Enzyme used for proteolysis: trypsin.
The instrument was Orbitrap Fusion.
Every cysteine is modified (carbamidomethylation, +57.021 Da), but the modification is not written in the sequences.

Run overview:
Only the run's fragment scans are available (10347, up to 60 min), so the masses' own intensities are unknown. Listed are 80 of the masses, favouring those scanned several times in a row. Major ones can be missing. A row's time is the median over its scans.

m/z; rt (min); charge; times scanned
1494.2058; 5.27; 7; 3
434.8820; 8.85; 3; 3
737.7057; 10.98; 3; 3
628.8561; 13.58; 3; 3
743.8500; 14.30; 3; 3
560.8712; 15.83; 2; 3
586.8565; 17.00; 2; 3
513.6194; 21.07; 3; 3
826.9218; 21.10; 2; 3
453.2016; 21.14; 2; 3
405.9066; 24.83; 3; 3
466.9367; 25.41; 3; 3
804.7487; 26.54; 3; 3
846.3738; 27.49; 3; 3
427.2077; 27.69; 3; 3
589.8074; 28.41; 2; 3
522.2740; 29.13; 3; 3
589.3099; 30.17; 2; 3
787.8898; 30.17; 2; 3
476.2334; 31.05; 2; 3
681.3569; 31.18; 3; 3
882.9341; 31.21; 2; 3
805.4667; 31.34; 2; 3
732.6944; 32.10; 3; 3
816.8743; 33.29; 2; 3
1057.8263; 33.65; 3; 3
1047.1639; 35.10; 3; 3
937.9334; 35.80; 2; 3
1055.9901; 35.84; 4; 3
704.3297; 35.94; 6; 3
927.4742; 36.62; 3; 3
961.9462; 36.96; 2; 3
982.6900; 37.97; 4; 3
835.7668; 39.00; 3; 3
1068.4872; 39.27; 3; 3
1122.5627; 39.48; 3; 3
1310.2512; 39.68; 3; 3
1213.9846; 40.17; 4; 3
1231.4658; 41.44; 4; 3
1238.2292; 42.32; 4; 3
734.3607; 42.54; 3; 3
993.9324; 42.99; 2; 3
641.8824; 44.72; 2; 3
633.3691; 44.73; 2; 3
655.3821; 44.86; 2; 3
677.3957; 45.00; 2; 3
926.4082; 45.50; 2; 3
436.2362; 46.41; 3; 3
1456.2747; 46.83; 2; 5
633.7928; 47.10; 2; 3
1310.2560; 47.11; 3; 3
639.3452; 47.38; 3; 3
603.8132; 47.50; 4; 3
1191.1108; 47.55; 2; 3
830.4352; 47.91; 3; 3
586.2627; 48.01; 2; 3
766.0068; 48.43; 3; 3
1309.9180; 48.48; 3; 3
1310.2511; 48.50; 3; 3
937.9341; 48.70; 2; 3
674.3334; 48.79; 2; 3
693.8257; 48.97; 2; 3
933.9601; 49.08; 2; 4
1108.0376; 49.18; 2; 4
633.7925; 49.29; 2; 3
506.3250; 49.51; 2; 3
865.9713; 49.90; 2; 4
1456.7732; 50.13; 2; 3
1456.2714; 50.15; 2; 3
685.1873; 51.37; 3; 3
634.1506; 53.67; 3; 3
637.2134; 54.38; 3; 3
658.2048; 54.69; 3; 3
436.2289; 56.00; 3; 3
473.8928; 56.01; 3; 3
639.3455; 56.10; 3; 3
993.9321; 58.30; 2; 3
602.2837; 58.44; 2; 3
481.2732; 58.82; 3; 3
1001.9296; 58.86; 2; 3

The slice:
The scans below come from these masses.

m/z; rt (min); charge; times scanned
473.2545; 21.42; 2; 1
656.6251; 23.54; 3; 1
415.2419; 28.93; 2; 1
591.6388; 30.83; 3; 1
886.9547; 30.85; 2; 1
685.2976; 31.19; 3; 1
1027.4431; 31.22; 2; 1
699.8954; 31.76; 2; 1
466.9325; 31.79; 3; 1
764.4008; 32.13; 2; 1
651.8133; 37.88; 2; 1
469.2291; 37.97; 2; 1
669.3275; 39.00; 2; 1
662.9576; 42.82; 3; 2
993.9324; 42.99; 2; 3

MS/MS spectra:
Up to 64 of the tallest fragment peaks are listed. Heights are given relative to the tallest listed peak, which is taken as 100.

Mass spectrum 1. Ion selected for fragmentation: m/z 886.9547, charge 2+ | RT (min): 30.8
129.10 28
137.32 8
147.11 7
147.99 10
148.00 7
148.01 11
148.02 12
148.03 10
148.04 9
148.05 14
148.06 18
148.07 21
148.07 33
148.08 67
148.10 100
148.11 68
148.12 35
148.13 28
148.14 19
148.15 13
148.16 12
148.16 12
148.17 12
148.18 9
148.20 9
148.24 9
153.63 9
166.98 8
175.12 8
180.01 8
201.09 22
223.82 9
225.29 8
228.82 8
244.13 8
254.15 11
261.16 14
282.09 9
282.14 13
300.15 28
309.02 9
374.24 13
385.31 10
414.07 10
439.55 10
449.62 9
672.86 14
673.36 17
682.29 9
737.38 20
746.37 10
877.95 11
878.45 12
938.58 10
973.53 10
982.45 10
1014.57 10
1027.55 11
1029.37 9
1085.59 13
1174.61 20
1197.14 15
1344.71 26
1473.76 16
First choice: EAVEGLSNKVNEELNK
P(correct): 99%
Could also be: none in contention
Ions assigned: y1-18 at 129.10, b3 at 300.15, y12 at 1344.71, b2 at 201.09, y10 at 1174.61, y13(2+) at 737.38, y12(2+) 13C at 673.36, y13 at 1473.76, y2 at 261.16, y12(2+) at 672.86, b3-18 at 282.14, y3 at 374.24, parent-17(2+) at 878.45, b10 at 1027.55, parent-18(2+) at 877.95, y8 at 973.53, y6 at 746.37, y2-17 at 244.13, y1 at 147.11

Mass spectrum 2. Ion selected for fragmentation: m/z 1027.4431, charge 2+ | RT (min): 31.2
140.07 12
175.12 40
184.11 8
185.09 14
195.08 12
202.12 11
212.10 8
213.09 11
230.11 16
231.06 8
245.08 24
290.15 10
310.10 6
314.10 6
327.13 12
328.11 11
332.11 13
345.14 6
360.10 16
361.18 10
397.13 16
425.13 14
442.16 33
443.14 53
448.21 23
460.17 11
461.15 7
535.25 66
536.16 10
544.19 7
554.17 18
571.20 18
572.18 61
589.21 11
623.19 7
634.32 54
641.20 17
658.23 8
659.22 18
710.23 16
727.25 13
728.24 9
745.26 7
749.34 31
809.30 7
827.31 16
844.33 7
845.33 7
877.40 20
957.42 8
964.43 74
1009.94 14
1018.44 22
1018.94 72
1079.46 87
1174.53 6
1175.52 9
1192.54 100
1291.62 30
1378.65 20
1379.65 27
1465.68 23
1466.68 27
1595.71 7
First choice: QTDDESSVLDSQDVSSADR
P(correct): 99%
Could also be: none in contention
Ions assigned: y11 at 1192.54, y10 at 1079.46, y9 at 964.43, y5 at 535.25, b5-17 at 572.18, y6 at 634.32, b4-17 at 443.14, y1 at 175.12, b4-18 at 442.16, y7 at 749.34, y12 at 1291.62, y13 13C at 1379.65, y14 13C at 1466.68, internal DE at 245.08, y4 at 448.21, y14 at 1465.68, parent-18(2+) at 1018.44, y13 at 1378.65, y8 at 877.40, b5-18 at 571.20, b6-17 at 659.22, internal DDE at 360.10, b2 at 230.11, internal TDD at 332.11, b3-18 at 327.13, b4 at 460.17, b2-17 at 213.09, b5 at 589.21, b3-17 at 328.11, a2 at 202.12, y2 at 290.15, y3 at 361.18, y11-17 at 1175.52, internal DD at 231.06, b6-18 at 658.23, b2-18 at 212.10, b9-18 at 957.42, b8-18 13C at 845.33, b8-18 at 844.33, internal TDDE at 461.15, b7-18 at 745.26, internal TDD-18 at 314.10, y11-18 at 1174.53, b3 at 345.14

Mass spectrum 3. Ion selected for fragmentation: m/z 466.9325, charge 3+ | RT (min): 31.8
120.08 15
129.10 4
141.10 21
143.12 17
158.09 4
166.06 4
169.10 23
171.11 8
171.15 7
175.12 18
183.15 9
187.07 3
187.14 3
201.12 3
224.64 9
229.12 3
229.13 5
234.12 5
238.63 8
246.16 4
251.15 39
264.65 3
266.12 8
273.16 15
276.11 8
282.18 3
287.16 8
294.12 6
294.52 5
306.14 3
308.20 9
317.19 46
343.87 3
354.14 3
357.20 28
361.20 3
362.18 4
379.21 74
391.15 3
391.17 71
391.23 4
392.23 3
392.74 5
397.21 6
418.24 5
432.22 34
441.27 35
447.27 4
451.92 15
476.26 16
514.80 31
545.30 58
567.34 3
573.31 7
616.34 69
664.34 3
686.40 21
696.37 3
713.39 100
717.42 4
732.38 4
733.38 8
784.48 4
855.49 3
First choice: IHQPPLPALDAAR
P(correct): 99%
Could also be: none in contention
Ions assigned: y7 at 713.39, b3 at 379.21, y6 at 616.34, y5 at 545.30, y3 at 317.19, b2 at 251.15, y4 at 432.22, y7(2+) at 357.20, internal PA at 169.10, internal PA-28 at 141.10, b6 at 686.40, y1 at 175.12, b4 at 476.26, internal PPL at 308.20, b5(2+) at 287.16, b4(2+) at 238.63, internal HQ at 266.12, b5 at 573.31, internal PALD at 397.21, y2-17 at 229.13, y2 at 246.16, y1-17 at 158.09, b3-17 at 362.18, internal LD at 229.12, internal LPA at 282.18, b3-18 at 361.20, internal DA at 187.07, b7(2+) at 392.23, internal LD-28 at 201.12, y7-17 at 696.37

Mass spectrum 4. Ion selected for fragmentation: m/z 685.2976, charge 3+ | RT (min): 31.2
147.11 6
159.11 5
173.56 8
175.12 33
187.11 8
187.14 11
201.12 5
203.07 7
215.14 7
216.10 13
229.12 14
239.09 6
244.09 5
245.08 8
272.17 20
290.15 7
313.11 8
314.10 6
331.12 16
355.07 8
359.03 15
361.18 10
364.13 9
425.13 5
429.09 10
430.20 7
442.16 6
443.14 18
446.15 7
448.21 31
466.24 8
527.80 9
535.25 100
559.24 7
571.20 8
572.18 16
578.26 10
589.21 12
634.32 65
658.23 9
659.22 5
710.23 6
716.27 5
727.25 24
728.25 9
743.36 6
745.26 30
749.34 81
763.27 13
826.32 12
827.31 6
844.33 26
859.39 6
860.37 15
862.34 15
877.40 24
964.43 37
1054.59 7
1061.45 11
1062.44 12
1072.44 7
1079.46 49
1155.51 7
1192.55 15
The same neutral mass as scan 2, in a different charge state and at about the same time. Shared peaks include scan 2's y4, y5, y6, y7, y8, y9, y10 and y11.
First choice: QTDDESSVLDSQDVSSADR
P(correct): 99%
Could also be: none in contention
Ions assigned: y5 at 535.25, y7 at 749.34, y6 at 634.32, y10 at 1079.46, y9 at 964.43, y1 at 175.12, y4 at 448.21, b7-18 at 745.26, b8-18 at 844.33, y8 at 877.40, b4-17 at 443.14, b5-17 at 572.18, internal DSQ at 331.12, b8 at 862.34, y11 at 1192.55, y8-17 at 860.37, internal LD at 229.12, y4-17(2+) at 216.10, b7 at 763.27, b5 at 589.21, y10-17 at 1062.44, y10-18 at 1061.45, y3 at 361.18, b6-18 at 658.23, internal SV at 187.11, b5-18 at 571.20, internal DSQ-18 at 313.11, internal DE at 245.08, internal DS at 203.07, y4-18 at 430.20, internal DSQD at 446.15, y2 at 290.15, b10-18 at 1072.44, b4-18 at 442.16, y8-18 at 859.39, b6-17 at 659.22, internal QD at 244.09, internal LD-28 at 201.12, internal SV-28 at 159.11

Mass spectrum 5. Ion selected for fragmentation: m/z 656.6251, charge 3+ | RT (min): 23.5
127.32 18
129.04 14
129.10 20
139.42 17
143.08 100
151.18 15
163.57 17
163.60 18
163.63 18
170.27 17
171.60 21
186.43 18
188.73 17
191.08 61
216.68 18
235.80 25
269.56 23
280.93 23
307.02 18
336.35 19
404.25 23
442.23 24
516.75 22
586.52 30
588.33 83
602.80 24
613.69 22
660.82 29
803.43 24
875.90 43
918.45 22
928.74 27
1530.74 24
First choice: SMNSNDSSLNDSQPSEKK
P(correct): 90%
Could also be: none in contention
Ions assigned: y5 at 588.33, a2 at 191.08, internal PSEK at 442.23, y7 at 803.43, y3 at 404.25, y9(2+) at 516.75, y8 at 918.45, y1-18 at 129.10

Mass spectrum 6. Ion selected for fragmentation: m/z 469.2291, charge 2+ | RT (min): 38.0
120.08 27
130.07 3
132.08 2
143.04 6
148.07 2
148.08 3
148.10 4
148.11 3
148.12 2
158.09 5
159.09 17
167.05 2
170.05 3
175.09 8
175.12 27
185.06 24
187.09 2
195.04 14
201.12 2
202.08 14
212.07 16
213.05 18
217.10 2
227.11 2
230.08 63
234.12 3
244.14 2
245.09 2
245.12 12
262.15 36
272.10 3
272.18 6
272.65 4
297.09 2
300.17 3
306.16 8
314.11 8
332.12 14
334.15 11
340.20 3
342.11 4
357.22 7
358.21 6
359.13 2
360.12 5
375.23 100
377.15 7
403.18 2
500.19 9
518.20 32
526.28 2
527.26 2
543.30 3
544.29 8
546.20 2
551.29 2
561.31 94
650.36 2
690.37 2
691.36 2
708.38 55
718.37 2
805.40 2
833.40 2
First choice: DNFWLSR
P(correct): 99%
Could also be: none in contention
Ions assigned: y3 at 375.23, y4 at 561.31, b2 at 230.08, y5 at 708.38, y2 at 262.15, imm(F) at 120.08, y1 at 175.12, b2-17 at 213.05, imm(W) at 159.09, b2-18 at 212.07, a2 at 202.08, y2-17 at 245.12, internal FW at 334.15, internal FW-28 at 306.16, y4-17 at 544.29, b3 at 377.15, y3-18 at 357.22, y3-17 at 358.21, internal WL-28 at 272.18, b3-17 at 360.12, y1-17 at 158.09, y4-17(2+) at 272.65, internal WL at 300.17, y4-18 at 543.30, b3-18 at 359.13, b4-17 at 546.20, y6-17 at 805.40, internal LS at 201.12, y5-17 at 691.36, y5-18 at 690.37, y2-18 at 244.14

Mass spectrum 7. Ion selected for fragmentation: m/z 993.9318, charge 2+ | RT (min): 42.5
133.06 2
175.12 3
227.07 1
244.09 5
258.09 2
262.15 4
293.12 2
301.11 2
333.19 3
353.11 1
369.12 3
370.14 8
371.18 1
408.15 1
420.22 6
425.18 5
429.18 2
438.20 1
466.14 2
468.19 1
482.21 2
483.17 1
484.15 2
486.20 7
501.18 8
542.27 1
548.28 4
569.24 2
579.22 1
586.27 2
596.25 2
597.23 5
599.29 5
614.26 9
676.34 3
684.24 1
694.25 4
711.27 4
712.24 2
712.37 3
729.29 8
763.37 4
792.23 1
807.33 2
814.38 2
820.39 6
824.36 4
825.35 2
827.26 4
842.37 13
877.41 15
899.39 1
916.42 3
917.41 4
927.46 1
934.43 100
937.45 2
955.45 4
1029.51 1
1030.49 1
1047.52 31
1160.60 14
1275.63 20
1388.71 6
First choice: DQGS(ph)MLDLIGGGSQQSASR
P(correct): 99%
Could also be: none in contention
Ions assigned: y10 at 934.43, y11 at 1047.52, y13 at 1275.63, y9 at 877.41, y12 at 1160.60, b8-98 at 842.37, b6-98 at 614.26, b7-98 at 729.29, b4-98 at 370.14, b5-98 at 501.18, y8 at 820.39, y14 at 1388.71, y4 at 420.22, b2 at 244.09, b7 at 827.26, b9-98 at 955.45, y10-17 at 917.41, y7 at 763.37, y2 at 262.15, y5 at 548.28, y1 at 175.12, y10-18 at 916.42, y6 at 676.34, y3 at 333.19, b3 at 301.11, b6 at 712.24, b2-17 at 227.07, y11-18 at 1029.51, y11-17 at 1030.49, a6 at 684.24

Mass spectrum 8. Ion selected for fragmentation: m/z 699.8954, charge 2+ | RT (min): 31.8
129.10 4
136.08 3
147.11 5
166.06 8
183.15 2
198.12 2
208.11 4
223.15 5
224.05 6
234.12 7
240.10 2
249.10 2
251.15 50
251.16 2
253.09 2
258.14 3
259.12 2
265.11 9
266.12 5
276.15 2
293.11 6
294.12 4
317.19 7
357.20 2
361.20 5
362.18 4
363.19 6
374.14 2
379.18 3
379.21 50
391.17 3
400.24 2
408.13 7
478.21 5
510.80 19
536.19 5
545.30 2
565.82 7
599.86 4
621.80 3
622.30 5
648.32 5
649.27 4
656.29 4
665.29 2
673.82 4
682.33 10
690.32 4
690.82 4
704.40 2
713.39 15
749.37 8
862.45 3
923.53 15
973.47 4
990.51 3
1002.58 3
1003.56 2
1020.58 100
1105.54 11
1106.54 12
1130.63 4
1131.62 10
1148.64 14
Same neutral mass as scan 3, in a different charge state and at about the same time. Shared peaks include that scan's b2, b3, y3, y5, y7 and y7(2+).
First choice: IHQPPLPALDAAR
P(correct): 99%
Could also be: none in contention
Ions assigned: y10 at 1020.58, b3 at 379.21, b2 at 251.15, y10(2+) at 510.80, y9 at 923.53, y7 at 713.39, y11 at 1148.64, y11-17 at 1131.62, y3 at 317.19, y11-18(2+) at 565.82, b3-18 at 361.20, internal HQ at 266.12, a2 at 223.15, b3-17 at 362.18, y11-18 at 1130.63, y10-18 at 1002.58, y7(2+) at 357.20, y10-17 at 1003.56, y5 at 545.30

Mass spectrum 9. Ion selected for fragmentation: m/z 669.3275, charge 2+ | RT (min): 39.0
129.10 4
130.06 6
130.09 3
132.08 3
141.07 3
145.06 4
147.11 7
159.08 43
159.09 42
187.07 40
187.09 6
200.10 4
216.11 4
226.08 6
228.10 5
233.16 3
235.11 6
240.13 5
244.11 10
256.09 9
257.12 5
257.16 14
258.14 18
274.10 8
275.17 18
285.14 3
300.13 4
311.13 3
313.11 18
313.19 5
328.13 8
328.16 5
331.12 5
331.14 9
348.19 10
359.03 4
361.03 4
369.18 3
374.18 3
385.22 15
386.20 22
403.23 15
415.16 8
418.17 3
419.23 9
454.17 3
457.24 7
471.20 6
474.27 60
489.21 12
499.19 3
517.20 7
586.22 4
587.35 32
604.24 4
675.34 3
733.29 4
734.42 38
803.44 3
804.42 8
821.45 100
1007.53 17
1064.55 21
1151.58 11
First choice: DASGWSFIAQQK
P(correct): 99%
Could also be: none in contention
Ions assigned: y7 at 821.45, y4 at 474.27, a2 at 159.08, imm(W) at 159.09, b2 at 187.07, y6 at 734.42, y5 at 587.35, y3-17 at 386.20, y9 at 1064.55, y2-17 at 258.14, b4-18 at 313.11, y2 at 275.17, y8 at 1007.53, y3-18 at 385.22, y3 at 403.23, y2-18 at 257.16, a5 at 489.21, y10 at 1151.58, internal GW at 244.11, internal SFI at 348.19, b3-18 at 256.09, internal SFIA at 419.23, b3 at 274.10, y7-17 at 804.42, y4-17 at 457.24, b5 at 517.20, y1 at 147.11, internal SF at 235.11, internal AQQ at 328.16, b4 at 331.12, internal QQ at 257.12, internal IAQ at 313.19, internal SG at 145.06, internal GW-28 at 216.11, b7-18 at 733.29, y1-18 at 129.10, b6-18 at 586.22, b6 at 604.24, internal AQ at 200.10, y1-17 at 130.09, b5-18 at 499.19, y7-18 at 803.44, internal SGWS at 418.17

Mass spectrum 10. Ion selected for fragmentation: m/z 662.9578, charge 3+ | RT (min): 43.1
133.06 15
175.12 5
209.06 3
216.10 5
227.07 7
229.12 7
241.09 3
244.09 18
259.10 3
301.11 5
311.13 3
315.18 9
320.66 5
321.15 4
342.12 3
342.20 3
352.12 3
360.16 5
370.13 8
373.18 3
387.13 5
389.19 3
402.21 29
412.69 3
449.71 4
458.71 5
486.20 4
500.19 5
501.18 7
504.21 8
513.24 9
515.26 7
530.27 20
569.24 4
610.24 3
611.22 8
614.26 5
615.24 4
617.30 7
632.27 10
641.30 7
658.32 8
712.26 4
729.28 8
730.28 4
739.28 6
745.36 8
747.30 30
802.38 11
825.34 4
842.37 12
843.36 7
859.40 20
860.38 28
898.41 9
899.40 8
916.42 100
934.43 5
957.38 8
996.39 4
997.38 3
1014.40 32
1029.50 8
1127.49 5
The same neutral mass as scan 7, in a different charge state. A modification may sit on another residue here, which would move the fragments between the two sites. The peaks in common include that scan's b2, b3 and y1.
First choice: DQGSMLDLIGGGSQQSAS(ph)R
P(correct): 98%
Could also be: none in contention
Ions assigned: y10-98 at 916.42, y10 at 1014.40, b7 at 747.30, y4-98 at 402.21, b8 at 860.38, y9-98 at 859.40, y5-98 at 530.27, b2 at 244.09, b8-18 at 842.37, y8-98 at 802.38, b6 at 632.27, y3-98 at 315.18, y7-98 at 745.36, y11-98 at 1029.50, b4-18 at 370.13, b7-18 at 729.28, y6-98 at 658.32, y9 at 957.38, y5-17 at 611.22, internal LD at 229.12, b2-17 at 227.07, y11-98(2+) at 515.26, b8-17 at 843.36, b5-18 at 501.18, y6-17 at 739.28, y10-98(2+) at 458.71, b3 at 301.11, y4 at 500.19, y1 at 175.12, internal MLD at 360.16, b6-18 at 614.26, a2 at 216.10, y11 at 1127.49, b7-17 at 730.28, y10-18 at 996.39, b6-17 at 615.24, internal GSML at 389.19, internal LDL at 342.20, y5-18 at 610.24, internal GGGS at 259.10, y2 at 342.12, y7-98(2+) at 373.18, y10-17 at 997.38

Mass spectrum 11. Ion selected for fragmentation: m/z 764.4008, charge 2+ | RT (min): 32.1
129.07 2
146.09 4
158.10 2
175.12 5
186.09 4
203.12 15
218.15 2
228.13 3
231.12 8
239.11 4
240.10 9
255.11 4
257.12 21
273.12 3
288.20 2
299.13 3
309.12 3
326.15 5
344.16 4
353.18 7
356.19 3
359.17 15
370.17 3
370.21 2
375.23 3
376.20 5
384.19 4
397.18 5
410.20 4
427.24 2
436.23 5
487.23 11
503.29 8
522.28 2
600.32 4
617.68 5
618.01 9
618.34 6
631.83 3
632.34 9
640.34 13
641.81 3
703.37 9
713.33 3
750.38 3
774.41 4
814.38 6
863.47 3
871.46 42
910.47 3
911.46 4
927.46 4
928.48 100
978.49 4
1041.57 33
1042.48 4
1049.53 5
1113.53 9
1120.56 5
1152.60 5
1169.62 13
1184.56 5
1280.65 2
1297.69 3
First choice: MVQQLGPAAEQSLR
P(correct): 99%
Could also be: none in contention
Ions assigned: y9 at 928.48, y8 at 871.46, y10 at 1041.57, internal QQ at 257.12, a2 at 203.12, b3 at 359.17, y11 at 1169.62, y12-18(2+) at 640.34, b4 at 487.23, y6 at 703.37, y5 at 632.34, b2 at 231.12, y4 at 503.29, y1 at 175.12, y11-17 at 1152.60, y8(2+) at 436.23, b5 at 600.32, y7 at 774.41, y9-17 at 911.46, y12 at 1297.69, y3 at 375.23, y9-18 at 910.47, internal VQ at 228.13, internal VQQ at 356.19, y12-17 at 1280.65, internal QQL at 370.21, y2 at 288.20

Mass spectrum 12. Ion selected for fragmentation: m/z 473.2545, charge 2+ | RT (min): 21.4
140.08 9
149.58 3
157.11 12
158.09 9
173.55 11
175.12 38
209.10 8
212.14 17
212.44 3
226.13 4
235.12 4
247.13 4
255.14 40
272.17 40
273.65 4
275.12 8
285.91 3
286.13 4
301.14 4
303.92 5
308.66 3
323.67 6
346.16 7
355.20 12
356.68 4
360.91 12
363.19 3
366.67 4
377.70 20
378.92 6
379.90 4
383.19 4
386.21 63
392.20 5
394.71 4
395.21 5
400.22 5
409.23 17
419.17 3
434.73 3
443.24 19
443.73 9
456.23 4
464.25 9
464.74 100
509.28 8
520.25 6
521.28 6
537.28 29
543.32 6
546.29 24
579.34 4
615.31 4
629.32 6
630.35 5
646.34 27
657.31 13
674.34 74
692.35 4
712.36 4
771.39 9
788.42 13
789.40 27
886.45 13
First choice: TLGQHHPR
P(correct): 90%
Could also be: none in contention
Ions assigned: parent-17(2+) at 464.74, b6 at 674.34, y2 at 272.17, y2-17 at 255.14, y1 at 175.12, b5 at 537.28, a6 at 646.34, y4 at 546.29, y3 at 409.23, b6-17 at 657.31, y1-18 at 157.11, parent-18(2+) at 464.25, y1-17 at 158.09, b7 at 771.39, internal HH at 275.12, a5 at 509.28, b5-17 at 520.25, y3-17 at 392.20, b4 at 400.22, b4-17 at 383.19, internal HH-28 at 247.13, internal HP at 235.12, y4(2+) at 273.65

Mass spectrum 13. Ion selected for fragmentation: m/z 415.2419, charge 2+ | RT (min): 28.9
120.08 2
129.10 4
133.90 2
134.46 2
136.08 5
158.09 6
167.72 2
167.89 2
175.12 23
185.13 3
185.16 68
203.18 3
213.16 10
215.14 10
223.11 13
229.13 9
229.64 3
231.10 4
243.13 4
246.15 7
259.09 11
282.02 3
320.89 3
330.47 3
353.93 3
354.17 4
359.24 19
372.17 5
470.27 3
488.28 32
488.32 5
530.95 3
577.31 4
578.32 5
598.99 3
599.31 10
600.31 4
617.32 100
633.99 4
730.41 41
First choice: VLEEIAR
P(correct): 99%
Could also be: none in contention
Ions assigned: y5 at 617.32, a2 at 185.16, y6 at 730.41, y4 at 488.28, y1 at 175.12, y3 at 359.24, internal EE at 259.09, b2 at 213.16, internal LE-28 at 215.14, y5-18 at 599.31, y2-17 at 229.13, y2 at 246.15, y1-17 at 158.09, internal LEE at 372.17, internal LE at 243.13, internal EE-28 at 231.10, internal LEE-18 at 354.17, y4-18 at 470.27, internal IA at 185.13

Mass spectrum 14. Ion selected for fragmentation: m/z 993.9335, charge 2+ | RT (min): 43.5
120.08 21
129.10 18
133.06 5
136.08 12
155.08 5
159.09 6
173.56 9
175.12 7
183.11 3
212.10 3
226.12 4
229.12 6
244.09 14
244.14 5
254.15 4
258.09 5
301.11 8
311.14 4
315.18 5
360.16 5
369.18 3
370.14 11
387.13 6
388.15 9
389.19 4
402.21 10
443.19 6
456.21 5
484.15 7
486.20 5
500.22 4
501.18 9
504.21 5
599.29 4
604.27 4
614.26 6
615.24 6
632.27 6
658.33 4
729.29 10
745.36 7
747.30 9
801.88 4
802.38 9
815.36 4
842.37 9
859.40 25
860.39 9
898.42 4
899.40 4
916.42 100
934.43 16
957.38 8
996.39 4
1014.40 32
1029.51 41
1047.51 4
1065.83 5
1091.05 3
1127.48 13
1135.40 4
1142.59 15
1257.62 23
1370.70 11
The same neutral mass as scan 10, in a different charge state and at about the same time. Shared peaks include scan 10's b3, b6, b7, b8, y1, y9, y10 and y11.
First choice: DQGSMLDLIGGGSQQSAS(ph)R
P(correct): 95%
Could also be: none in contention
Ions assigned: y10-98 at 916.42, y11-98 at 1029.51, y10 at 1014.40, y9-98 at 859.40, y13-98 at 1257.62, y12-98 at 1142.59, b2 at 244.09, y11 at 1127.48, y14-98 at 1370.70, b4-18 at 370.14, y4-98 at 402.21, b7-18 at 729.29, b8-18 at 842.37, b5-18 at 501.18, b4 at 388.15, b8 at 860.39, b7 at 747.30, y8-98 at 802.38, b3 at 301.11, y9 at 957.38, y1 at 175.12, y7-98 at 745.36, b6 at 632.27, internal LD at 229.12, b6-18 at 614.26, b6-17 at 615.24, internal MLD at 360.16, y2-98 at 244.14, y3-98 at 315.18, y6-98 at 658.33, y10-18 at 996.39, internal GSML at 389.19, a6 at 604.27

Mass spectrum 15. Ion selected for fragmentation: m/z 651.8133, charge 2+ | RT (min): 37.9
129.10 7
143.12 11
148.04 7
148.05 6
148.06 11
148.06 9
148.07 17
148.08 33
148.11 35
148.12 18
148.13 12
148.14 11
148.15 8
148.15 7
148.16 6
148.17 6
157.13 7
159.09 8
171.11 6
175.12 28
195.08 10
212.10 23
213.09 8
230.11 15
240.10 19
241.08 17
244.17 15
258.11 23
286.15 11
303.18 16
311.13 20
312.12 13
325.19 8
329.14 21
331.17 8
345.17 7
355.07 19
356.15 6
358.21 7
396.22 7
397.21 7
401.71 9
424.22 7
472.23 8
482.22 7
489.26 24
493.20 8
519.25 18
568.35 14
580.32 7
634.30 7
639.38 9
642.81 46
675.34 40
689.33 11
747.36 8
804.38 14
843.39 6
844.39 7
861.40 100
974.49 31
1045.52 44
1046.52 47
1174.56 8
First choice: QEALGEWWQR
P(correct): 99%
Could also be: none in contention
Ions assigned: y6 at 861.40, y8 13C at 1046.52, parent-18(2+) at 642.81, y8 at 1045.52, y4 at 675.34, y7 at 974.49, y1 at 175.12, y3 at 489.26, b2 at 258.11, b3 at 329.14, b3-18 at 311.13, b2-18 at 240.10, b2-17 at 241.08, y2 at 303.18, a2 at 230.11, y5 at 804.38, b3-17 at 312.12, internal LG-28 at 143.12, y2-17 at 286.15, y9 at 1174.56, imm(W) at 159.09, y3-17 at 472.23, b5-17 at 482.22, b4-18 at 424.22, internal LG at 171.11, y6-18 at 843.39

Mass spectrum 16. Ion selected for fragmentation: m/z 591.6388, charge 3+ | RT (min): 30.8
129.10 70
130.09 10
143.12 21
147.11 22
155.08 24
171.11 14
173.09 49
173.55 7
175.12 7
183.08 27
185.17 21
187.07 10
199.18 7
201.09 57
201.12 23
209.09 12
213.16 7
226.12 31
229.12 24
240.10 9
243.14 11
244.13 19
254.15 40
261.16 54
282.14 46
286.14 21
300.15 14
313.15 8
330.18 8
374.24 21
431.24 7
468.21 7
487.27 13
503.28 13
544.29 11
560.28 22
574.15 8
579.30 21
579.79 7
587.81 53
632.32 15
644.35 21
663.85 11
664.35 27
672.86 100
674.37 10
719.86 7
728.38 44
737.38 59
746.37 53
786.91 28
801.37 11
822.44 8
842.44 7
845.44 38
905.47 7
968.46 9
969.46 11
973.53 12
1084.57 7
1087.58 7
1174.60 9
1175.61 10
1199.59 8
The same neutral mass as scan 1, in a different charge state and at about the same time. Recurring here: that scan's y1, y2, y3, y6, y8, y10, y12(2+) and y13(2+).
First choice: EAVEGLSNKVNEELNK
P(correct): 99%
Could also be: none in contention
Ions assigned: y12(2+) at 672.86, y1-18 at 129.10, y13(2+) at 737.38, b2 at 201.09, y2 at 261.16, y10(2+) at 587.81, y6 at 746.37, a2 at 173.09, b3-18 at 282.14, y13-18(2+) at 728.38, y7 at 845.44, y14(2+) at 786.91, b2-18 at 183.08, y12-17(2+) at 664.35, internal VE at 229.12, internal LS at 201.12, y1 at 147.11, y3 at 374.24, y11(2+) at 644.35, y10-17(2+) at 579.30, internal VEG at 286.14, internal AV-28 at 143.12, y2-17 at 244.13, y5 at 632.32, b3 at 300.15, internal AV at 171.11, y8(2+) at 487.27, y4 at 503.28, y8 at 973.53, y9(2+) at 544.29, y2-18 at 243.14, y12-18(2+) at 663.85, y1-17 at 130.09, internal EG at 187.07, y10 13C at 1175.61, y10 at 1174.60, y15(2+) at 822.44, internal SNK at 330.18, b5-18 at 468.21, y9 at 1087.58

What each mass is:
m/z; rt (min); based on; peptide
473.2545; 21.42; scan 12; TLGQHHPR
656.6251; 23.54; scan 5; SMNSNDSSLNDSQPSEKK
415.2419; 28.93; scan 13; VLEEIAR
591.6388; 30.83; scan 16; EAVEGLSNKVNEELNK
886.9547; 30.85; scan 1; EAVEGLSNKVNEELNK
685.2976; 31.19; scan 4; QTDDESSVLDSQDVSSADR
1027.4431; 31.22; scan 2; QTDDESSVLDSQDVSSADR
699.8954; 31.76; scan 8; IHQPPLPALDAAR
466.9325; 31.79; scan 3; IHQPPLPALDAAR
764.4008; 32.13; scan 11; MVQQLGPAAEQSLR
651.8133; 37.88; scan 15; QEALGEWWQR
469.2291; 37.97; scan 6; DNFWLSR
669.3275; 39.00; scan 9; DASGWSFIAQQK
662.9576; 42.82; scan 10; DQGSMLDLIGGGSQQSAS(ph)R
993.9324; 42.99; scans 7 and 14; DQGS(ph)MLDLIGGGSQQSASR